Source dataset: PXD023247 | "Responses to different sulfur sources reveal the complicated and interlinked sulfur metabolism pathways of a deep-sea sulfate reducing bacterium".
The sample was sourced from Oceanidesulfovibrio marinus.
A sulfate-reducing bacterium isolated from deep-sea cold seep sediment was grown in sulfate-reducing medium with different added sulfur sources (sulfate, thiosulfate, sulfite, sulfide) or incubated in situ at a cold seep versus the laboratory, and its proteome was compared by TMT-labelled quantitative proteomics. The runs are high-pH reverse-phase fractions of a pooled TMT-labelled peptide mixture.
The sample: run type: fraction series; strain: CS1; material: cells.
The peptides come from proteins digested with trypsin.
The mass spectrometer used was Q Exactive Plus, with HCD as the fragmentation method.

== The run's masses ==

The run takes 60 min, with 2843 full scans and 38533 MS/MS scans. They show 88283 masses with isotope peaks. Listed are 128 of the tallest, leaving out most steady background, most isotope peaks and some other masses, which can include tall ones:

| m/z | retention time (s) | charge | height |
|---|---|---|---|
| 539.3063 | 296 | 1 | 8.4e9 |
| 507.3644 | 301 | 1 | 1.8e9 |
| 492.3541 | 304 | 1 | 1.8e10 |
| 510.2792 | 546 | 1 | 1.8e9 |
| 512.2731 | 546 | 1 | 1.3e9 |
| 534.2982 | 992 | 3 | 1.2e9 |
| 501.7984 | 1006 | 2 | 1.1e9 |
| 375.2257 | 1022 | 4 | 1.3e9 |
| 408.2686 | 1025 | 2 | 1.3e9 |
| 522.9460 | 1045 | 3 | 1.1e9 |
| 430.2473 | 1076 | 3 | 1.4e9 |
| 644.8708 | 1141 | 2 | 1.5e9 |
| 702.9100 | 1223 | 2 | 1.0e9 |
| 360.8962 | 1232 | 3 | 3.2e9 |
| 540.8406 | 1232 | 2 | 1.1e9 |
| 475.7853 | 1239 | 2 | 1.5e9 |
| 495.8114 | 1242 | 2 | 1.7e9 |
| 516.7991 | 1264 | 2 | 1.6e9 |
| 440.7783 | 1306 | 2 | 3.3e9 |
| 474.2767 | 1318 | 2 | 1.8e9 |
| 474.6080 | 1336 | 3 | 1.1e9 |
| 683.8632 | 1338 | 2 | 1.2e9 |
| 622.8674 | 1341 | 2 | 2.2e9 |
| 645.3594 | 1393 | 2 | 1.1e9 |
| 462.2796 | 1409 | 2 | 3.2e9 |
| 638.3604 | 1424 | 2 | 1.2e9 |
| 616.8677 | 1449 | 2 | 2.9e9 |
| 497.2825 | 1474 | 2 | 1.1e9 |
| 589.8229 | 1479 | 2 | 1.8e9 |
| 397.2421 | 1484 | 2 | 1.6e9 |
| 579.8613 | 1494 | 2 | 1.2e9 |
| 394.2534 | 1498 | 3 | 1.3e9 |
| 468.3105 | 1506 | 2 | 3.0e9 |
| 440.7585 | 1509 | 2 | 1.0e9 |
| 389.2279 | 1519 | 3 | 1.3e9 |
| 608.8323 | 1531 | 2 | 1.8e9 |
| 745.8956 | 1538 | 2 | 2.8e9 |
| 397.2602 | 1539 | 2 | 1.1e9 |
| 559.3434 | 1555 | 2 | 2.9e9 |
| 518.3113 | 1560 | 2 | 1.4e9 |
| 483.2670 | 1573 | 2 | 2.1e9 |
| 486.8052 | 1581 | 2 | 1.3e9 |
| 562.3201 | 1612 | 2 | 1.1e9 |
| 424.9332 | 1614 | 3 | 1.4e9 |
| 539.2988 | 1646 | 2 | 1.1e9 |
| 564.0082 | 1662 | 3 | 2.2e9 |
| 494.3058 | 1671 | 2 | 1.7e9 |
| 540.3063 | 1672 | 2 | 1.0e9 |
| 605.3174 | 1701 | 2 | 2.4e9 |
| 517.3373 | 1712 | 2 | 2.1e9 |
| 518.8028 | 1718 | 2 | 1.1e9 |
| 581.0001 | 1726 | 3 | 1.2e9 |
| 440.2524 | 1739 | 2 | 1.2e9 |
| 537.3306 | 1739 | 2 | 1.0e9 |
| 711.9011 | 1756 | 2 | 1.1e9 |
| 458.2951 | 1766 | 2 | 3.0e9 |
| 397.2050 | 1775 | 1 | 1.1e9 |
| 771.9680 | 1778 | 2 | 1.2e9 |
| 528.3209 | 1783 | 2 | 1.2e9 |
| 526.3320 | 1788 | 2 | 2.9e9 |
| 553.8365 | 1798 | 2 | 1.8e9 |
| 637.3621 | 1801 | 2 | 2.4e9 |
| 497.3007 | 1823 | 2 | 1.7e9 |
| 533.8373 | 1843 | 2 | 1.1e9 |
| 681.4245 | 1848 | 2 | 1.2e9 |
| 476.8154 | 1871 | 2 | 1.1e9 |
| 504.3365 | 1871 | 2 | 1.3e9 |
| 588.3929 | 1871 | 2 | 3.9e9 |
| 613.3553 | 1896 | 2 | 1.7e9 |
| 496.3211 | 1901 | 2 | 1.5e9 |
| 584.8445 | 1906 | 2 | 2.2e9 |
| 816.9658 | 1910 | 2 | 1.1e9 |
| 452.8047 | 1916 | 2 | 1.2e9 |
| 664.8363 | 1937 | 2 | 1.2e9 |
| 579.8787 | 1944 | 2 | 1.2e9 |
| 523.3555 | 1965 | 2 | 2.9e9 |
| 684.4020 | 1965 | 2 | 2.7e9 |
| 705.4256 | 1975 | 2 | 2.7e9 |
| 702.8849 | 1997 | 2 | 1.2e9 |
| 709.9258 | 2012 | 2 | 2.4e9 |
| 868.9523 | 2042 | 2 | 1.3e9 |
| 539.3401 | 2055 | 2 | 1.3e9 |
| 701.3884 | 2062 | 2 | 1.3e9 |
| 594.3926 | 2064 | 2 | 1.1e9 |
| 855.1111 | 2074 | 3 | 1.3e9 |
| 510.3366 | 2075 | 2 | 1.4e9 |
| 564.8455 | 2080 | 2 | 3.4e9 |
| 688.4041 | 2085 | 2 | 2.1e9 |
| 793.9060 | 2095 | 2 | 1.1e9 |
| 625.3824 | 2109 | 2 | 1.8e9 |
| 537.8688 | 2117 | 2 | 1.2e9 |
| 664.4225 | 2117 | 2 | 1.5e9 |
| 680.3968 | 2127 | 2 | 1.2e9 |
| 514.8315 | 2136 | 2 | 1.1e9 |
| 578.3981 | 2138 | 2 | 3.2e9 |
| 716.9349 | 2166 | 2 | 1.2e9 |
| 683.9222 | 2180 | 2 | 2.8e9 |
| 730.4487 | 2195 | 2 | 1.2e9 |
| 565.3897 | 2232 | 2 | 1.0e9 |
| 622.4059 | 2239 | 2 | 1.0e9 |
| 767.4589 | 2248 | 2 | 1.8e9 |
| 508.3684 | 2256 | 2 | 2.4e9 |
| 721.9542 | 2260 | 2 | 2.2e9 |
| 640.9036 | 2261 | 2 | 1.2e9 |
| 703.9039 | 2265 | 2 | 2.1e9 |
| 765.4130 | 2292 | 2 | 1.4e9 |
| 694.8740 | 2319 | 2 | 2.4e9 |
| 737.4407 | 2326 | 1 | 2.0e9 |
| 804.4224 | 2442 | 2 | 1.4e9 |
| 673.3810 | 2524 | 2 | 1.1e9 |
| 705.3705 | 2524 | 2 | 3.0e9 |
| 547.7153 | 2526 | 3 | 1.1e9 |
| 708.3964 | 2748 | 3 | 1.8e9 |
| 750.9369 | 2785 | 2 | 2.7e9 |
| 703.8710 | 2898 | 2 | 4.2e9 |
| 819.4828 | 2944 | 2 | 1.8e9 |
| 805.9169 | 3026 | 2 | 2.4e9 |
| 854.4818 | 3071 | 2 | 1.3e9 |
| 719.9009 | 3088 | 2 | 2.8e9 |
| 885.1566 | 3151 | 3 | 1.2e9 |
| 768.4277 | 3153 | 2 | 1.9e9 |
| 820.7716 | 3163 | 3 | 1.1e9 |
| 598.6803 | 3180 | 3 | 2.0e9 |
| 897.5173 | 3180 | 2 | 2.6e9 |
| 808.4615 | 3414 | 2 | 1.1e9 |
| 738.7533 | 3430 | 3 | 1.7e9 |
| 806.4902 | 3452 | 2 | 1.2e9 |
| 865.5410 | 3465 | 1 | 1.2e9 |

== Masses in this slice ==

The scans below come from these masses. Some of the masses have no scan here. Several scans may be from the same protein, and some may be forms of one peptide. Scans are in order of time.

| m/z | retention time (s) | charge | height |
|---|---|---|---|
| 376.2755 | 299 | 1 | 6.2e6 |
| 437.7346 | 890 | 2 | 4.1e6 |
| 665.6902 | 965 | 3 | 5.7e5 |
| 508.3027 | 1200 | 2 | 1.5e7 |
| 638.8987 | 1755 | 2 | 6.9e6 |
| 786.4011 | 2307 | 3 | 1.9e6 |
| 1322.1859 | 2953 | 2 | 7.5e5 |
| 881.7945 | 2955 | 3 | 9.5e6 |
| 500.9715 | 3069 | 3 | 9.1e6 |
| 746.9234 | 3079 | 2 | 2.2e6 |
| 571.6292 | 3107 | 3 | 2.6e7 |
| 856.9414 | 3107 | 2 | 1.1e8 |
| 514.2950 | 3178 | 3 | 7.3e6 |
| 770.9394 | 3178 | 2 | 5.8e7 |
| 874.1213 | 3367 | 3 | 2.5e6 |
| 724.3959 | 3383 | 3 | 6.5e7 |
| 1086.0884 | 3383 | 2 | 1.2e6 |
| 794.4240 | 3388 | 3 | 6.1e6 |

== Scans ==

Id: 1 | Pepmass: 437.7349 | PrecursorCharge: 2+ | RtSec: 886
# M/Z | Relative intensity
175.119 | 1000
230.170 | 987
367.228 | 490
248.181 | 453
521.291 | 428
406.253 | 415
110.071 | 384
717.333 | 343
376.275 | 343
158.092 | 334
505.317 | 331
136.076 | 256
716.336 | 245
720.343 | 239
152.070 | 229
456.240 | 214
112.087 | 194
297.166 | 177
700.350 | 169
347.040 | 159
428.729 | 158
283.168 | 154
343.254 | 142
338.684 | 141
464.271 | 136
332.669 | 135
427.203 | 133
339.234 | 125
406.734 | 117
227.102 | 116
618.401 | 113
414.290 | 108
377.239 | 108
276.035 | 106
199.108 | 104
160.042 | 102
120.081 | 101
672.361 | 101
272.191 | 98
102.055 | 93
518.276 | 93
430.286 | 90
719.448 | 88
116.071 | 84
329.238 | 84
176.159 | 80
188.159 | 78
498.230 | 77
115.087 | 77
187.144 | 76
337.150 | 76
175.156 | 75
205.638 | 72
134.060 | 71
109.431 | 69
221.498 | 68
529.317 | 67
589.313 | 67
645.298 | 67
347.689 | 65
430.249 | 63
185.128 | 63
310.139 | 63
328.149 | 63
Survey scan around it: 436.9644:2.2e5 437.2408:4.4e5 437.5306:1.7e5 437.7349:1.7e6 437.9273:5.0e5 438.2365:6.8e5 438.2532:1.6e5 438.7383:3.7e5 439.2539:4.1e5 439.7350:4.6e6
Fragment assignments: nothing assigned
ID: unidentified

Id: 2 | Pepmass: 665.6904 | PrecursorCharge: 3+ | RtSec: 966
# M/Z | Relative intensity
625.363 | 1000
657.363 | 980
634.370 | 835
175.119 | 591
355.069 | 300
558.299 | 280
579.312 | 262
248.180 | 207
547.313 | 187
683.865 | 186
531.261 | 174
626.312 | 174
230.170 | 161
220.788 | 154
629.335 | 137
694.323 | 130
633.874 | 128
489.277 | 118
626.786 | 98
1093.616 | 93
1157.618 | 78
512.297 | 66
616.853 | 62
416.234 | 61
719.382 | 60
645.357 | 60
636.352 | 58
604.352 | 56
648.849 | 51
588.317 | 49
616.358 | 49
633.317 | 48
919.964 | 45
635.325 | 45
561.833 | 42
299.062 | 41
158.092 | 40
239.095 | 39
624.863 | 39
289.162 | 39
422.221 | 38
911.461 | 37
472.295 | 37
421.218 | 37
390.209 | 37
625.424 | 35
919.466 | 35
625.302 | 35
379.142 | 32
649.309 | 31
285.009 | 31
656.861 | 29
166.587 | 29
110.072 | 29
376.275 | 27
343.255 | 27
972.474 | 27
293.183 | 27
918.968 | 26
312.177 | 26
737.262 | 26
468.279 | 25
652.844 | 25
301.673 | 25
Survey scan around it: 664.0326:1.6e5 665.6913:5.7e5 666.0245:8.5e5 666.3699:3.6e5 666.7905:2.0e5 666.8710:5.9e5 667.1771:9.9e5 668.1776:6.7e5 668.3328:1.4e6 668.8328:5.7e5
Fragment assignments:
y1 +R 175.12
y5 558.30
y6 +A 629.34
y9 +VED 972.47
b5++ 512.30
b6++ +V 561.83
b8++ +ED 683.87
b9++ +A 719.38
y1-NH3 158.09
cleaved tag 230.17
ID: (tmt)-SK(tmt)GYEVEDAPQGTR (0.70)

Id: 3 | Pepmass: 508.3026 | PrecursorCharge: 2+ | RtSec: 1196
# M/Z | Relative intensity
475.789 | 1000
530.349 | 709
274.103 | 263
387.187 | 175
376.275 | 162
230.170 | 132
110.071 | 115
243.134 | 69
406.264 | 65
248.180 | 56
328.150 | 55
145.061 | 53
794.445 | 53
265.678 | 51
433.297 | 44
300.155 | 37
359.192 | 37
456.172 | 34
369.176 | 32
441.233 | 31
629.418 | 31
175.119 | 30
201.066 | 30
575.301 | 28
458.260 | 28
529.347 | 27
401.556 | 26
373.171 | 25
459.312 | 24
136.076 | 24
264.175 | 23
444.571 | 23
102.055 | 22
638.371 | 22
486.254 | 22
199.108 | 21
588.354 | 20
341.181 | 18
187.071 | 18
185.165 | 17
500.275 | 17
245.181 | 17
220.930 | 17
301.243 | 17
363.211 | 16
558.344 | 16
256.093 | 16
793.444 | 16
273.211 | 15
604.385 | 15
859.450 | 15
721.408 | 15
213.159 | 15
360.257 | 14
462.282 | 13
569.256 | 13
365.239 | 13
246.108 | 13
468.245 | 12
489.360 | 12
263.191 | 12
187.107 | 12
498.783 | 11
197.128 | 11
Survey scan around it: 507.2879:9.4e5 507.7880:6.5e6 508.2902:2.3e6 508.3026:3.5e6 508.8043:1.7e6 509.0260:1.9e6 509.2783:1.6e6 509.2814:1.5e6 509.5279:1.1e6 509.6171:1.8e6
Fragment assignments:
y1 +K(tmt) 376.28
y2 +G 433.30
y3 +P 530.35
y4 +V 629.42
b2 +SG 145.06
b3 +E 274.10
b4 +L 387.19
b5 +V 486.25
b3-H2O 256.09
b4-H2O 369.18
b5-H2O 468.25
a3 246.11
a4 359.19
a5 458.26
int(GEL) 300.16
imm E 102.06
cleaved tag 230.17
ID: SGELVPGK(tmt) (0.99)

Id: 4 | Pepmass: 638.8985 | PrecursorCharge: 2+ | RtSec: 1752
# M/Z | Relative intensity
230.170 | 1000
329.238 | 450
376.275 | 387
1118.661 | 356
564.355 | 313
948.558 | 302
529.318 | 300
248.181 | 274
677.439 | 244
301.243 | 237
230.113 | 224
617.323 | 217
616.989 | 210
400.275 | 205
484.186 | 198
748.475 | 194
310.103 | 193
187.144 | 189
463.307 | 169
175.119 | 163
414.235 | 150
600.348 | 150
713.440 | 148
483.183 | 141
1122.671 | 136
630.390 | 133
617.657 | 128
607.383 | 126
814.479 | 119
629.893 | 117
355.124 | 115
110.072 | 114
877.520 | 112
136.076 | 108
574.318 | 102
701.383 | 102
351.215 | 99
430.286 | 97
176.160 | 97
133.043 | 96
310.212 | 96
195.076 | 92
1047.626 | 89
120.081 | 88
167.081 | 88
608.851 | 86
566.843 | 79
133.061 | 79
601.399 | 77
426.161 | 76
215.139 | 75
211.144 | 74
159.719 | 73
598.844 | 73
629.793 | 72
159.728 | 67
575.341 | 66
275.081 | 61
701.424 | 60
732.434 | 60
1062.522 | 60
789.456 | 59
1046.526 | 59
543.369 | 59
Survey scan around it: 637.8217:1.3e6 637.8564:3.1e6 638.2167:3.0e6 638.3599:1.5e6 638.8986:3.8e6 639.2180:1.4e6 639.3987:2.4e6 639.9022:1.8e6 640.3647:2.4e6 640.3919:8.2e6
Fragment assignments:
y1 +K(tmt) 376.28
y2 +S 463.31
y3 +T 564.36
y4 +L 677.44
y5 +A 748.48
y6 +E 877.52
y7 +A 948.56
b1 +(tmt)-V 329.24
b2 +A 400.28
b3 +E 529.32
b5 +AL 713.44
b6 +T 814.48
a1 301.24
precursor-H2O++ 629.89
precursor-NH3++ 630.39
cleaved tag 230.17
ID: (tmt)-VAEALTSK(tmt) (0.99)

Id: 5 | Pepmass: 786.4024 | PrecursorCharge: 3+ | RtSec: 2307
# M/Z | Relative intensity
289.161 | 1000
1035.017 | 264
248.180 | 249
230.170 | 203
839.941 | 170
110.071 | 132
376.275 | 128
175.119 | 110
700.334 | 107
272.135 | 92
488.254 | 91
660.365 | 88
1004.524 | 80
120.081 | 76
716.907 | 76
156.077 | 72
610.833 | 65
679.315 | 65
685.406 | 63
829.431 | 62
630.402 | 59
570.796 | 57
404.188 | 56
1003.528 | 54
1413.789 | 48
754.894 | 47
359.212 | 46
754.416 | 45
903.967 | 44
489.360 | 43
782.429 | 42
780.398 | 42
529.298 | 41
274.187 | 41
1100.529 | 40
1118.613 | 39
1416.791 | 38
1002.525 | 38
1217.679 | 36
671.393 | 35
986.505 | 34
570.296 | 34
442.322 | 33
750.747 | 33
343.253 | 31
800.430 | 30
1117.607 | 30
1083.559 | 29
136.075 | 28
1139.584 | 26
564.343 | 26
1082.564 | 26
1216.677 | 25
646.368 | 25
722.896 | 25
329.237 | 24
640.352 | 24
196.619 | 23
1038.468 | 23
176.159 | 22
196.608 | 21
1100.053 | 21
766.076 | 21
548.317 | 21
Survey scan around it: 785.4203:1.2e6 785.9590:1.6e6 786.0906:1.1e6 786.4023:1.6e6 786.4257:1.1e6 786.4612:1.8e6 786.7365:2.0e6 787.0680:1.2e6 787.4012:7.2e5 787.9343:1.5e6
Fragment assignments:
y1 +R 175.12
y2 +N 289.16
y3 +N(deam) 404.19
y5 +QF 679.32
y8 +LMD 1038.47
y11++ +K(tmt)YV 829.43
b1 +(tmt)-E 359.21
b2 +E 488.25
b4 +PD 700.33
b5++ +K(tmt) 529.30
b6++ +Y 610.83
b7++ +V 660.37
b8++ +L 716.91
b9++ +M 782.43
b10++ +D 839.94
b11++ +Q 903.97
b13++ +FN(deam) 1035.02
y2-NH3 272.14
precursor-H2O+++ 780.40
imm F 120.08
imm Y 136.08
cleaved tag 230.17
ID: (tmt)-EEPDK(tmt)YVLMDQFN(deam)NR (0.99)

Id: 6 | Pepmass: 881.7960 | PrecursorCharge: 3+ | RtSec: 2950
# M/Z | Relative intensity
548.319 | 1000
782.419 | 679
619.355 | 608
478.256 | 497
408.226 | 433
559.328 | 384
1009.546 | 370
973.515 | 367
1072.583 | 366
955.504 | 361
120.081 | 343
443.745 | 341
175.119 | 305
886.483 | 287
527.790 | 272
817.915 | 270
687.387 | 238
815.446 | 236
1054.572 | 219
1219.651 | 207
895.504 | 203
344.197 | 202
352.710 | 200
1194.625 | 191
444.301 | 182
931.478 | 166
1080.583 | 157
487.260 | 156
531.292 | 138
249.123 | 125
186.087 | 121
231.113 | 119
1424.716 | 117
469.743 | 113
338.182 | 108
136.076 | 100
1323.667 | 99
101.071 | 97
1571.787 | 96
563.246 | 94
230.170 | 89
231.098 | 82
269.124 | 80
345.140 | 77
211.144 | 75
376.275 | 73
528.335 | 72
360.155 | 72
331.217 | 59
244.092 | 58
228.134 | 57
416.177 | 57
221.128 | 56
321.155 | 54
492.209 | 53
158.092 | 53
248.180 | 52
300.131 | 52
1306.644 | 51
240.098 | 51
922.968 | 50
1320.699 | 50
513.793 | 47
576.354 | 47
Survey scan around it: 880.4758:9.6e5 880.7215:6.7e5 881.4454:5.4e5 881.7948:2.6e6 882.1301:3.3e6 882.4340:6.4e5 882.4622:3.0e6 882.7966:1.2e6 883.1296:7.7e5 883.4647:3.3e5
Fragment assignments:
y1 +R 175.12
y2 +Y 338.18
y4 +PL 548.32
y5 +A 619.36
y6 +Y 782.42
y7 +L 895.50
y8 +N 1009.55
y9 +A 1080.58
y10 +N 1194.63
y11 +E 1323.67
y12 +T 1424.72
y13 +F 1571.79
b1 +(tmt)-T 331.22
b2 +I 444.30
b3 +D 559.33
b4 +Q 687.39
b5 +Q 815.45
b6 +A 886.48
b7 +S 973.52
b8 +V 1072.58
b9 +F 1219.65
b10 +T 1320.70
y1-NH3 158.09
y2-NH3 321.16
y4-NH3 531.29
y11-NH3 1306.64
b7-H2O 955.50
b8-H2O 1054.57
int(NA) 186.09
int(PL) 211.14
int(FT-CO) 221.13
int(NL) 228.13
int(TE) 231.10
int(FT-H2O) 231.11
int(DQ) 244.09
int(FT) 249.12
int(NAN) 300.13
int(TEN) 345.14
int(TENA) 416.18
int(FTEN) 492.21
imm Q 101.07
imm F 120.08
imm Y 136.08
cleaved tag 230.17
ID: (tmt)-TIDQQASVFTENANLYAPLYR (0.99)

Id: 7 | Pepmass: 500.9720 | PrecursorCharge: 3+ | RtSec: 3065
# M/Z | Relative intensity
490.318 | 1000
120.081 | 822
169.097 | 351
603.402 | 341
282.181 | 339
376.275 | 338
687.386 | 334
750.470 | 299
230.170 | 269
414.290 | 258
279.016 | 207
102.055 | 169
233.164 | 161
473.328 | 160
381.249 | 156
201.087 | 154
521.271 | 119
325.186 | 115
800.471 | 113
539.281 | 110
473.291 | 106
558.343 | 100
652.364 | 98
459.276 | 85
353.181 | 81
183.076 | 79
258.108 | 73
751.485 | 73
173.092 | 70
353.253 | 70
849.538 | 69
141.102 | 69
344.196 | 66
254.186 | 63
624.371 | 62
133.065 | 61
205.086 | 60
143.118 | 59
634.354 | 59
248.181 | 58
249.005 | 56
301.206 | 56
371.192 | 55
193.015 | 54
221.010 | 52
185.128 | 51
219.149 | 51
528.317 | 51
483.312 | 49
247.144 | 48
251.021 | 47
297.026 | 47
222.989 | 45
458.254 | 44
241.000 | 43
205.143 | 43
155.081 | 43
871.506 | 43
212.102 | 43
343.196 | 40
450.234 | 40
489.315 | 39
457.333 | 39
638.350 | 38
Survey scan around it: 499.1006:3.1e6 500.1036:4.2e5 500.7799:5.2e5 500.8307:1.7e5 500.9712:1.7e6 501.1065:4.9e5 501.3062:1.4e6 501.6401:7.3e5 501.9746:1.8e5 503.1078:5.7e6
Fragment assignments:
y1 +K(tmt) 376.28
y3 +GG 490.32
y4 +L 603.40
y5 +F 750.47
b3 +(tmt)-RHD 638.35
y3-NH3 473.29
imm F 120.08
cleaved tag 230.17
ID: (tmt)-RHDLFLGGK(tmt) (0.40)

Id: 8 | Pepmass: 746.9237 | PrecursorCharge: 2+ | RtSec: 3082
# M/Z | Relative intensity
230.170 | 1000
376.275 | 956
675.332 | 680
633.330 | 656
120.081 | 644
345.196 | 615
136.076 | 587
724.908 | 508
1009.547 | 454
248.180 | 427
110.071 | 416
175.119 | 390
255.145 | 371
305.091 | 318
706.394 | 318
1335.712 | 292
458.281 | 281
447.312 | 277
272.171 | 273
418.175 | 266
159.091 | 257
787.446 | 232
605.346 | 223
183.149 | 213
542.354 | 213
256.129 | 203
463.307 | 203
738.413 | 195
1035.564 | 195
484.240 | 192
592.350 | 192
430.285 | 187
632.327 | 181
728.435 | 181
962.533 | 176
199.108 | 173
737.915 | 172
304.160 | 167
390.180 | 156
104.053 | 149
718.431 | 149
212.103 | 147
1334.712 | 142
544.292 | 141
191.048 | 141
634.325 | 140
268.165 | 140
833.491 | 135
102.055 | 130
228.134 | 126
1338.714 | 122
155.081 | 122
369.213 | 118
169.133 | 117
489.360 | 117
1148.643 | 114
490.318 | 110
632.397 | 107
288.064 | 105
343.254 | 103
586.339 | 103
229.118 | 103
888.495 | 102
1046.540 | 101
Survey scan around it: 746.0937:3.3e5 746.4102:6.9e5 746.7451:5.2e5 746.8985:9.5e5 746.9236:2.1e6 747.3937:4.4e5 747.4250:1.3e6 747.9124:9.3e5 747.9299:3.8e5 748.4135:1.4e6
Fragment assignments:
y1 +R 175.12
y2 +P 272.17
y7 787.45
y8 +T 888.50
y9 +F 1035.56
y10 +I 1148.64
b1 +(tmt)-D 345.20
b2 +I 458.28
b3 +F 605.35
b4 +T 706.39
y2-NH3 255.15
a2 430.29
precursor-H2O++ 737.92
precursor-NH3++ 738.41
int(PLG) 268.17
int(TPLG) 369.21
imm F 120.08
cleaved tag 230.17
ID: (tmt)-DIFTPLGFTPR (0.99)

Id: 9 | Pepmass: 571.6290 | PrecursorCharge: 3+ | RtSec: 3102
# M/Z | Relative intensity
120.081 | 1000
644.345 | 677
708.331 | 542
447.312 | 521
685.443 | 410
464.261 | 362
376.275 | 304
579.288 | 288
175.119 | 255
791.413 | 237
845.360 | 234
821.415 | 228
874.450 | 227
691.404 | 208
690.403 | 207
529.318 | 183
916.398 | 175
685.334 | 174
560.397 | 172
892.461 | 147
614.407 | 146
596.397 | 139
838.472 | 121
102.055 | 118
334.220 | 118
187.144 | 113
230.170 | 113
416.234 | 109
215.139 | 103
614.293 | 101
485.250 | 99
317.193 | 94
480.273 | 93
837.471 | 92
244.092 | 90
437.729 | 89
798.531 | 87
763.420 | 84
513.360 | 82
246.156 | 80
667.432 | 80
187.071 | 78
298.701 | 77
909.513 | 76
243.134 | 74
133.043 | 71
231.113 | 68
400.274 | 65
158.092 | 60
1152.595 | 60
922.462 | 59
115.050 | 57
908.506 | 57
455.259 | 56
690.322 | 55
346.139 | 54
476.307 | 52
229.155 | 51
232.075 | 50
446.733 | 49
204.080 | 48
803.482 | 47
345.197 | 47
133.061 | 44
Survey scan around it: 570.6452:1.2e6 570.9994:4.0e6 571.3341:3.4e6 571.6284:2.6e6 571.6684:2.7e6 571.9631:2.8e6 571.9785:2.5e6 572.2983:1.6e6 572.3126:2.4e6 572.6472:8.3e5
Fragment assignments:
y1 +R 175.12
y2 +A 246.16
y3 +A 317.19
y4 +F 464.26
y5 +D 579.29
y6 +E 708.33
y7 +I 821.42
y8 +T 922.46
b1 +(tmt)-D 345.20
b2 +A 416.23
b3 +L 529.32
b4 +D 644.35
b5 +F 791.41
b6 +T 892.46
y1-NH3 158.09
y6-H2O 690.32
b6-H2O 874.45
a5 763.42
int(TI-CO) 187.14
int(TI) 215.14
int(IE) 243.13
imm E 102.06
imm F 120.08
cleaved tag 230.17
ID: (tmt)-DALDFTIEDFAAR (0.99)
Further peaks fit a co-eluting peptide: (tmt)-VALTALAC(cam)AEYFR (3+, m/z 571.98): b2 400.27, y3 485.25, b3 513.36, y4 614.29, b4 614.41, y5 685.33, b5 685.44, b6 798.53, y6 845.36, y7 916.40

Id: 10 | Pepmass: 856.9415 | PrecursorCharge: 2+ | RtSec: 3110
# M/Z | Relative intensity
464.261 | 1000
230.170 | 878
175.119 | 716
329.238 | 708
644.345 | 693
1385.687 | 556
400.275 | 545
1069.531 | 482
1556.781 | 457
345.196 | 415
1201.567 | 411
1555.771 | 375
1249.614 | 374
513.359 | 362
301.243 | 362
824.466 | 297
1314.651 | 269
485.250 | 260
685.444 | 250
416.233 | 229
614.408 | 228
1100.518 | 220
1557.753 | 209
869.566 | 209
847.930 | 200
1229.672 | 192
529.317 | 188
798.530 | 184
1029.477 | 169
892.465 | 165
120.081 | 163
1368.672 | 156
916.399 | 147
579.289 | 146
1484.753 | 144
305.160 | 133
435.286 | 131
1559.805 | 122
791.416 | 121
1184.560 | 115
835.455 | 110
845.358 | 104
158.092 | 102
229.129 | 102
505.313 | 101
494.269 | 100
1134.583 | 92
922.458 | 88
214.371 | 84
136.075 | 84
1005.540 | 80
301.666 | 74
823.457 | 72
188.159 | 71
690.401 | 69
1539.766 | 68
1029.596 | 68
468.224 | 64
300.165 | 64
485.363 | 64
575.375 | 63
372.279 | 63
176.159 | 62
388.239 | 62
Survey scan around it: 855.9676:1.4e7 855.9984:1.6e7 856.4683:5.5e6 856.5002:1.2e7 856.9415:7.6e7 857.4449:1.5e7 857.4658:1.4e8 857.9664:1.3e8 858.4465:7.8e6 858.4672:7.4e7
Same neutral mass as scan 9, at another charge and at about the same time. The peaks in common include that scan's b3, b4, b5, b6, y1, y4, y5 and y8.
Fragment assignments:
y1 +R 175.12
y4 +FAA 464.26
y5 +D 579.29
y8 +TIE 922.46
y9 +F 1069.53
y10 +D 1184.56
y12 +AL 1368.67
b1 +(tmt)-D 345.20
b2 +A 416.23
b3 +L 529.32
b4 +D 644.35
b5 +F 791.42
b6 +T 892.47
b7 +I 1005.54
b8 +E 1134.58
b9 +D 1249.61
y1-NH3 158.09
y2-NH3 229.13
y3-NH3 300.17
a2 388.24
precursor-H2O++ 847.93
imm F 120.08
cleaved tag 230.17
ID: (tmt)-DALDFTIEDFAAR (0.99)
Further peaks fit a co-eluting peptide: (tmt)-VALTALAC(cam)AEYFR (2+, m/z 857.47): b2 400.28, y3 485.25, b3 513.36, b4 614.41, b5 685.44, b6 798.53, y6 845.36, b7 869.57, y7 916.40, y8 1029.48, b8 1029.60, y9 1100.52, y10 1201.57, b10 1229.67, y11 1314.65, y12 1385.69

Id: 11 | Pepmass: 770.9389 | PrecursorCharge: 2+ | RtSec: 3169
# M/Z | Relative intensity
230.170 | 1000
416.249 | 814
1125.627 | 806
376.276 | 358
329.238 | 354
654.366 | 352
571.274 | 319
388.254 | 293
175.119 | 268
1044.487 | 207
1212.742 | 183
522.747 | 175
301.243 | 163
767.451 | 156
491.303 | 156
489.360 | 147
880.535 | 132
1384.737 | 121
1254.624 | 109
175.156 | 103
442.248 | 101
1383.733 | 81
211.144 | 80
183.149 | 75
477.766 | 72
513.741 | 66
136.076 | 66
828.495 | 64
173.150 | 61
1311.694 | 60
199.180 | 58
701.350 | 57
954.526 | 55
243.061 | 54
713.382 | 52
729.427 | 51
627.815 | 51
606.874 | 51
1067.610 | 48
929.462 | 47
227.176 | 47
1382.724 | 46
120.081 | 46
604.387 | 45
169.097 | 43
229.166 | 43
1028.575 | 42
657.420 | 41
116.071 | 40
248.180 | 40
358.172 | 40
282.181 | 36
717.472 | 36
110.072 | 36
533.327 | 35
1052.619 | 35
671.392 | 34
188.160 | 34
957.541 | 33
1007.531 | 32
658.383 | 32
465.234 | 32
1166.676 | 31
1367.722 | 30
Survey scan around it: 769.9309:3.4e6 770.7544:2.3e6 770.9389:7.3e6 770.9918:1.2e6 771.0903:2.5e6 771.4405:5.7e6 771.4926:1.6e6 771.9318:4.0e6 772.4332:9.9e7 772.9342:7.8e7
Fragment assignments:
y1 +R 175.12
y6 658.38
y7 +A 729.43
y8 +V 828.50
y9 +E 957.54
y10 +A 1028.58
y11 +P 1125.63
b1 +(tmt)-W 416.25
b4 +PAE 713.38
b7 +VAA 954.53
b8 +L 1067.61
b9 +V 1166.68
y3-NH3 358.17
a1 388.25
cleaved tag 230.17
ID: (tmt)-WPAEVAALVAER (0.99)
Further peaks fit a co-eluting peptide: (tmt)-VPGVEILDIK(tmt) (2+, m/z 770.99): y1 376.28, y2 489.36, y3 604.39, y4 717.47, b8 1052.62, y9 1212.74

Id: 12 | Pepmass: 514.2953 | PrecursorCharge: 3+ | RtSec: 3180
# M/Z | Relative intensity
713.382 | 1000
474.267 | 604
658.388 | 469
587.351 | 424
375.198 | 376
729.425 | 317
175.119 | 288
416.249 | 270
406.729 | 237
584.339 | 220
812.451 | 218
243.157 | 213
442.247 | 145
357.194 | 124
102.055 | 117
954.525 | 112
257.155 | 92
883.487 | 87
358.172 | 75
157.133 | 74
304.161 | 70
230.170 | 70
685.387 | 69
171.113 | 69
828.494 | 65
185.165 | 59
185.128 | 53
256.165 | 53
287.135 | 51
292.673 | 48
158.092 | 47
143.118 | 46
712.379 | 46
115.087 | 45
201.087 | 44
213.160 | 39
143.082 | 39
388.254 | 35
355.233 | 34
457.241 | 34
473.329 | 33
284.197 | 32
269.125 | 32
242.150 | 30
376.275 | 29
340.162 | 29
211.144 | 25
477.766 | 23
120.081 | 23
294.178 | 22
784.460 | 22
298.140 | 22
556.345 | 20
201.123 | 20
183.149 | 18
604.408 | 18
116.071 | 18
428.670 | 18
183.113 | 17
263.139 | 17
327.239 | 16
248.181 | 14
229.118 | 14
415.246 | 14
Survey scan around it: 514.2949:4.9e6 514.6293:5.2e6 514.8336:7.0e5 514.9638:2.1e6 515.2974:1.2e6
Same neutral mass as scan 11, at another charge and at about the same time. Shared peaks include that scan's b1, b4, b7, y1, y6, y7 and y8.
Fragment assignments:
y1 +R 175.12
y2 +E 304.16
y3 +A 375.20
y4 +V 474.27
y5 +L 587.35
y5++ 294.18
y6 +A 658.39
y7 +A 729.43
y8 +V 828.49
b1 +(tmt)-W 416.25
b3 +PA 584.34
b4 +E 713.38
b5 +V 812.45
b6 +A 883.49
b7 +A 954.53
y1-NH3 158.09
y2-NH3 287.14
y3-NH3 358.17
y4-NH3 457.24
a1 388.25
a3 556.35
a4 685.39
a5 784.46
int(AA-CO) 115.09
int(AA) 143.08
int(VA-CO) 143.12
int(AL-CO) 157.13
int(VA) 171.11
int(AL) 185.13
int(LV-CO) 185.17
int(AE) 201.09
int(EV-CO) 201.12
int(LV) 213.16
int(EV) 229.12
int(VAA) 242.15
int(AAL) 256.17
int(ALV) 284.20
int(PAE) 298.14
int(VAAL) 355.23
imm E 102.06
cleaved tag 230.17
ID: (tmt)-WPAEVAALVAER (0.99)

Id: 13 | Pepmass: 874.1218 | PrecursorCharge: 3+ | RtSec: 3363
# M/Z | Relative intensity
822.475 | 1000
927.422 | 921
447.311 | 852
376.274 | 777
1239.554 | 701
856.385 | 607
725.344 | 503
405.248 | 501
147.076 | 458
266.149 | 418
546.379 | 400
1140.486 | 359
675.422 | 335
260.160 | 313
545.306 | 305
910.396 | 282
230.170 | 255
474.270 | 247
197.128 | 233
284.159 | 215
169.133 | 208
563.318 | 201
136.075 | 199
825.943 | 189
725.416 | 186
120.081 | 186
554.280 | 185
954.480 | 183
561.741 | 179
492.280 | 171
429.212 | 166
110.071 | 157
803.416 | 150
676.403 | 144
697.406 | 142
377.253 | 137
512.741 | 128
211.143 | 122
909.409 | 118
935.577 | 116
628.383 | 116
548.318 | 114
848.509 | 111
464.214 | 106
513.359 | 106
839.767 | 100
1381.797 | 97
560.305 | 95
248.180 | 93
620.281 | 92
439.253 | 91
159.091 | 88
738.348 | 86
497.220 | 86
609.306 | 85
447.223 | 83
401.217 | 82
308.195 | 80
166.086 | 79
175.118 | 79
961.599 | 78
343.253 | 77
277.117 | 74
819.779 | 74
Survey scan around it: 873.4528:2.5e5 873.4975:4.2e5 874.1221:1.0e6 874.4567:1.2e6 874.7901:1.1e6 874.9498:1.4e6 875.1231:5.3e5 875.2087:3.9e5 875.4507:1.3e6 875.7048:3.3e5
Fragment assignments:
y1 +K(tmt) 376.27
y2 +A 447.31
y3 +V 546.38
y4 +E 675.42
y6 +LF 935.58
y10 1381.80
b3 +(tmt)-SYE 609.31
b4 +E 738.35
b6 +GD 910.40
b8 +TE 1140.49
b9 +V 1239.55
int(PVS-H2O) 266.15
int(PVS) 284.16
int(PVSY) 447.22
int(PVSYL) 560.31
imm F 120.08
imm Y 136.08
cleaved tag 230.17
ID: (tmt)-SYEEGDTEVPVSYLFEVAK(tmt) (0.99)

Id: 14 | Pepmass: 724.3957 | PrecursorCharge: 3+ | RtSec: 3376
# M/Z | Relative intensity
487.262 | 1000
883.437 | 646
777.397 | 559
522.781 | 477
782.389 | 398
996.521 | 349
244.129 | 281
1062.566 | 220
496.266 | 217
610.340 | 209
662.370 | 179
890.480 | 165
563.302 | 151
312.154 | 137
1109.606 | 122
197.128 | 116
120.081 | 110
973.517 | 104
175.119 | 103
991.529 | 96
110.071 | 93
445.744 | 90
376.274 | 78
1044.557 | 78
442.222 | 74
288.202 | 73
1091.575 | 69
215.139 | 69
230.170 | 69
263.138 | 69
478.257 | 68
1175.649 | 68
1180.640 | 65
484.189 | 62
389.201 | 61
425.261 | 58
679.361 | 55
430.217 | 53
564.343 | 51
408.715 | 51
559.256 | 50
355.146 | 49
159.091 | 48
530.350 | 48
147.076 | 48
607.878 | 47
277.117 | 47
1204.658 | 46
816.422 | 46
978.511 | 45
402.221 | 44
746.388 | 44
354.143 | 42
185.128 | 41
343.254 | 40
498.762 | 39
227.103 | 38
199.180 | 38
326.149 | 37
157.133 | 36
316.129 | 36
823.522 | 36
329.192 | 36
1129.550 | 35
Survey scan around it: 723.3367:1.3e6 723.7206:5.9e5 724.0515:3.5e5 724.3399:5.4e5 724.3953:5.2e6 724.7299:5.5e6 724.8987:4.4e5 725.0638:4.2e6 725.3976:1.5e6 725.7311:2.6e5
Fragment assignments:
y1 +R 175.12
y2 +L 288.20
y3 +H 425.26
y5 +NA 610.34
y7 +GD 782.39
y8 +T 883.44
y8++ 442.22
y9 +L 996.52
y9++ 498.76
y10 +L 1109.61
y11 +A 1180.64
b3 +(tmt)-AFD 563.30
b4 +V 662.37
b5 +D 777.40
b6 +L 890.48
b7 +T 991.53
b8 +A 1062.57
b9 +L 1175.65
y9-H2O 978.51
b7-H2O 973.52
b8-H2O 1044.56
int(AL-CO) 157.13
int(AL) 185.13
int(LT-H2O) 197.13
int(LT) 215.14
imm H 110.07
imm F 120.08
cleaved tag 230.17
ID: (tmt)-AFDVDLTALLTGDNAHLR (0.99)

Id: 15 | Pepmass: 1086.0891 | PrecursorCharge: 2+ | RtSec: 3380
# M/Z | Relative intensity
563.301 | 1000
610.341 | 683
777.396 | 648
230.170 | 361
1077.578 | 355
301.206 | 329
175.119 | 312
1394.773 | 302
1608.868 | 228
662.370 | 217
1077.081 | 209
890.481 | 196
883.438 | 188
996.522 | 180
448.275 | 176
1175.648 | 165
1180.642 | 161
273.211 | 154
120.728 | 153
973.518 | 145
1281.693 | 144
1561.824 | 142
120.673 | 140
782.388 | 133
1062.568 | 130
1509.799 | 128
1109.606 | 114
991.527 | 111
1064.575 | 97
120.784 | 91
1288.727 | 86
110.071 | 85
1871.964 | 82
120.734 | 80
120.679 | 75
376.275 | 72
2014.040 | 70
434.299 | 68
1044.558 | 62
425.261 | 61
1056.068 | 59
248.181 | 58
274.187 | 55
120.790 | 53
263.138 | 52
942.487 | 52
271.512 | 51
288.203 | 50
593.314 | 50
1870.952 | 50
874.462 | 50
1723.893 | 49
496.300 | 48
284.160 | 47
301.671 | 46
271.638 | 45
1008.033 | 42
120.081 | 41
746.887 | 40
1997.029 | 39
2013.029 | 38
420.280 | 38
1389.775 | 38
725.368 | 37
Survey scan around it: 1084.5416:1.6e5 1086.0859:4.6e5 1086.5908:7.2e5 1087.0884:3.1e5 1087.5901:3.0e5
The same neutral mass as scan 14, in a different charge state and at about the same time. Recurring here: that scan's y2, y3, y5, y7, y8, y9, y10 and y11.
Fragment assignments:
y1 +R 175.12
y2 +L 288.20
y3 +H 425.26
y4 +A 496.30
y5 +N 610.34
y6 +D 725.37
y7 +G 782.39
y8 +T 883.44
y9 +L 996.52
y10 +L 1109.61
y11 +A 1180.64
y12 +T 1281.69
y13 +L 1394.77
y14 +D 1509.80
y15 +V 1608.87
y16 +D 1723.89
y17 +F 1870.95
b1 +(tmt)-A 301.21
b2 +F 448.28
b3 +D 563.30
b4 +V 662.37
b5 +D 777.40
b6 +L 890.48
b7 +T 991.53
b8 +A 1062.57
b9 +L 1175.65
b10 +L 1288.73
b11 +T 1389.78
b13 +GD 1561.82
b16++ +NAH 942.49
y5-NH3 593.31
y14-NH3++ 746.89
b7-H2O 973.52
b8-H2O 1044.56
a1 273.21
a2 420.28
precursor-H2O++ 1077.08
precursor-NH3++ 1077.58
imm H 110.07
imm F 120.08
cleaved tag 230.17
y17 isotope 1871.96
ID: (tmt)-AFDVDLTALLTGDNAHLR (0.99)

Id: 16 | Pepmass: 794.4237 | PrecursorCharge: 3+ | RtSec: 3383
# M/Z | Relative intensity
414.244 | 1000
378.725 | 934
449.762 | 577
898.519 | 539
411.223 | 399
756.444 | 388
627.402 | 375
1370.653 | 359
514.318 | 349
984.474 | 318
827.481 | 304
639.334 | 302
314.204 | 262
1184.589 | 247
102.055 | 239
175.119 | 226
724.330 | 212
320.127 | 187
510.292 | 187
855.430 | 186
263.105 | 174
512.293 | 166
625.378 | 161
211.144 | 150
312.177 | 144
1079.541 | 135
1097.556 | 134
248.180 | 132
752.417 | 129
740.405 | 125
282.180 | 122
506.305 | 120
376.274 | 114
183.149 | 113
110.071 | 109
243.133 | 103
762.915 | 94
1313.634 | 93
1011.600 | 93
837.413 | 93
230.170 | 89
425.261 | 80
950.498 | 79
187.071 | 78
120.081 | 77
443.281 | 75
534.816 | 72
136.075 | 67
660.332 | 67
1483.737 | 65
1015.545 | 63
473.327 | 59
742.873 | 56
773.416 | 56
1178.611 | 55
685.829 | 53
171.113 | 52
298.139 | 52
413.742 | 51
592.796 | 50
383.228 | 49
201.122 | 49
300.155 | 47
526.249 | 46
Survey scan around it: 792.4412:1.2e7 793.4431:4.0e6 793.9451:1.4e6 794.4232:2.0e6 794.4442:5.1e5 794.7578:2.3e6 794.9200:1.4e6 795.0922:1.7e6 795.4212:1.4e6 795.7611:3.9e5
Fragment assignments:
y1 +R 175.12
y2 +H 312.18
y3 +L 425.26
y4 +S 512.29
y5 +L 625.38
y6 +D 740.41
y7 +D 855.43
y8 +E 984.47
y9 +L 1097.56
y10 +S 1184.59
y10++ 592.80
y11 +E 1313.63
y12 +G 1370.65
y12++ 685.83
y13 +L 1483.74
b3 +(tmt)-AAA 443.28
b4 +A 514.32
b5 +L 627.40
b6 +E 756.44
b7 +A 827.48
b8 +A 898.52
b9 +L 1011.60
y7-H2O 837.41
y9-H2O 1079.54
int(LG) 171.11
int(GE) 187.07
int(SL) 201.12
int(LE) 243.13
int(LGE) 300.16
imm E 102.06
imm H 110.07
cleaved tag 230.17
ID: (tmt)-AAAALEAALGESLEDDLSLHR (0.99)

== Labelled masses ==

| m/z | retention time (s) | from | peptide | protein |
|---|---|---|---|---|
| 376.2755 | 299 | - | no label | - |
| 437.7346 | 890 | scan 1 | no label | - |
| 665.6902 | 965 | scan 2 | (tmt)-SK(tmt)GYEVEDAPQGTR (uncertain) | cysteine synthase (A0ABX6NFW0), if the peptide is right |
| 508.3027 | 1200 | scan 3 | SGELVPGK(tmt) | cysteine synthase (A0ABX6NFW0) |
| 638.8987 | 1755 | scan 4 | (tmt)-VAEALTSK(tmt) | cytochrome-c3 hydrogenase (A0A6P1ZIM3) |
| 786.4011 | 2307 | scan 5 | (tmt)-EEPDK(tmt)YVLMDQFN(deam)NR | cysteine synthase (A0ABX6NFW0) |
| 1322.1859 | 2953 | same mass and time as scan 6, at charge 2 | (tmt)-TIDQQASVFTENANLYAPLYR | DUF3089 domain-containing protein (A0A6P1ZFI6) |
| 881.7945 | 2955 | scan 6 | (tmt)-TIDQQASVFTENANLYAPLYR | DUF3089 domain-containing protein (A0A6P1ZFI6) |
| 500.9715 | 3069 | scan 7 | (tmt)-RHDLFLGGK(tmt) (only a guess) | DUF3089 domain-containing protein (A0A6P1ZFI6), if the peptide is right |
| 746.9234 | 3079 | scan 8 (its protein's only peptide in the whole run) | (tmt)-DIFTPLGFTPR | Methyltransferase domain-containing protein (A0ABX6NL84) (rests on one peptide) |
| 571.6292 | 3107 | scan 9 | (tmt)-DALDFTIEDFAAR | DNA-binding protein (A0A6P1Z9X6) |
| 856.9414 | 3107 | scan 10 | (tmt)-DALDFTIEDFAAR | DNA-binding protein (A0A6P1Z9X6) |
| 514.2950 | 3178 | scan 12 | (tmt)-WPAEVAALVAER | cysteine synthase (A0ABX6NFW0) |
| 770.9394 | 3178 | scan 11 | (tmt)-WPAEVAALVAER | cysteine synthase (A0ABX6NFW0) |
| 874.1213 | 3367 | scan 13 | (tmt)-SYEEGDTEVPVSYLFEVAK(tmt) | DNA-binding protein (A0A6P1Z9X6) |
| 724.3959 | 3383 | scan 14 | (tmt)-AFDVDLTALLTGDNAHLR | DNA-binding protein (A0A6P1Z9X6) |
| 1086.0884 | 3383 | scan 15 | (tmt)-AFDVDLTALLTGDNAHLR | DNA-binding protein (A0A6P1Z9X6) |
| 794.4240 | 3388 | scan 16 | (tmt)-AAAALEAALGESLEDDLSLHR | cysteine synthase (A0ABX6NFW0) |

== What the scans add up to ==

- Scans 3, 5, 11, 12 and 16: 4 peptides of cysteine synthase (E8L03_09290, A0ABX6NFW0). These scans cover residues 60-67, 137-151, 644-664 and 719-730 of its 770 residues. Scan 2 may belong here too.
- Scans 9, 10, 13, 14 and 15: 3 peptides of DNA-binding protein (DQK91_21305, A0A6P1Z9X6). These scans cover residues 54-66 and 76-112 of its 220 residues.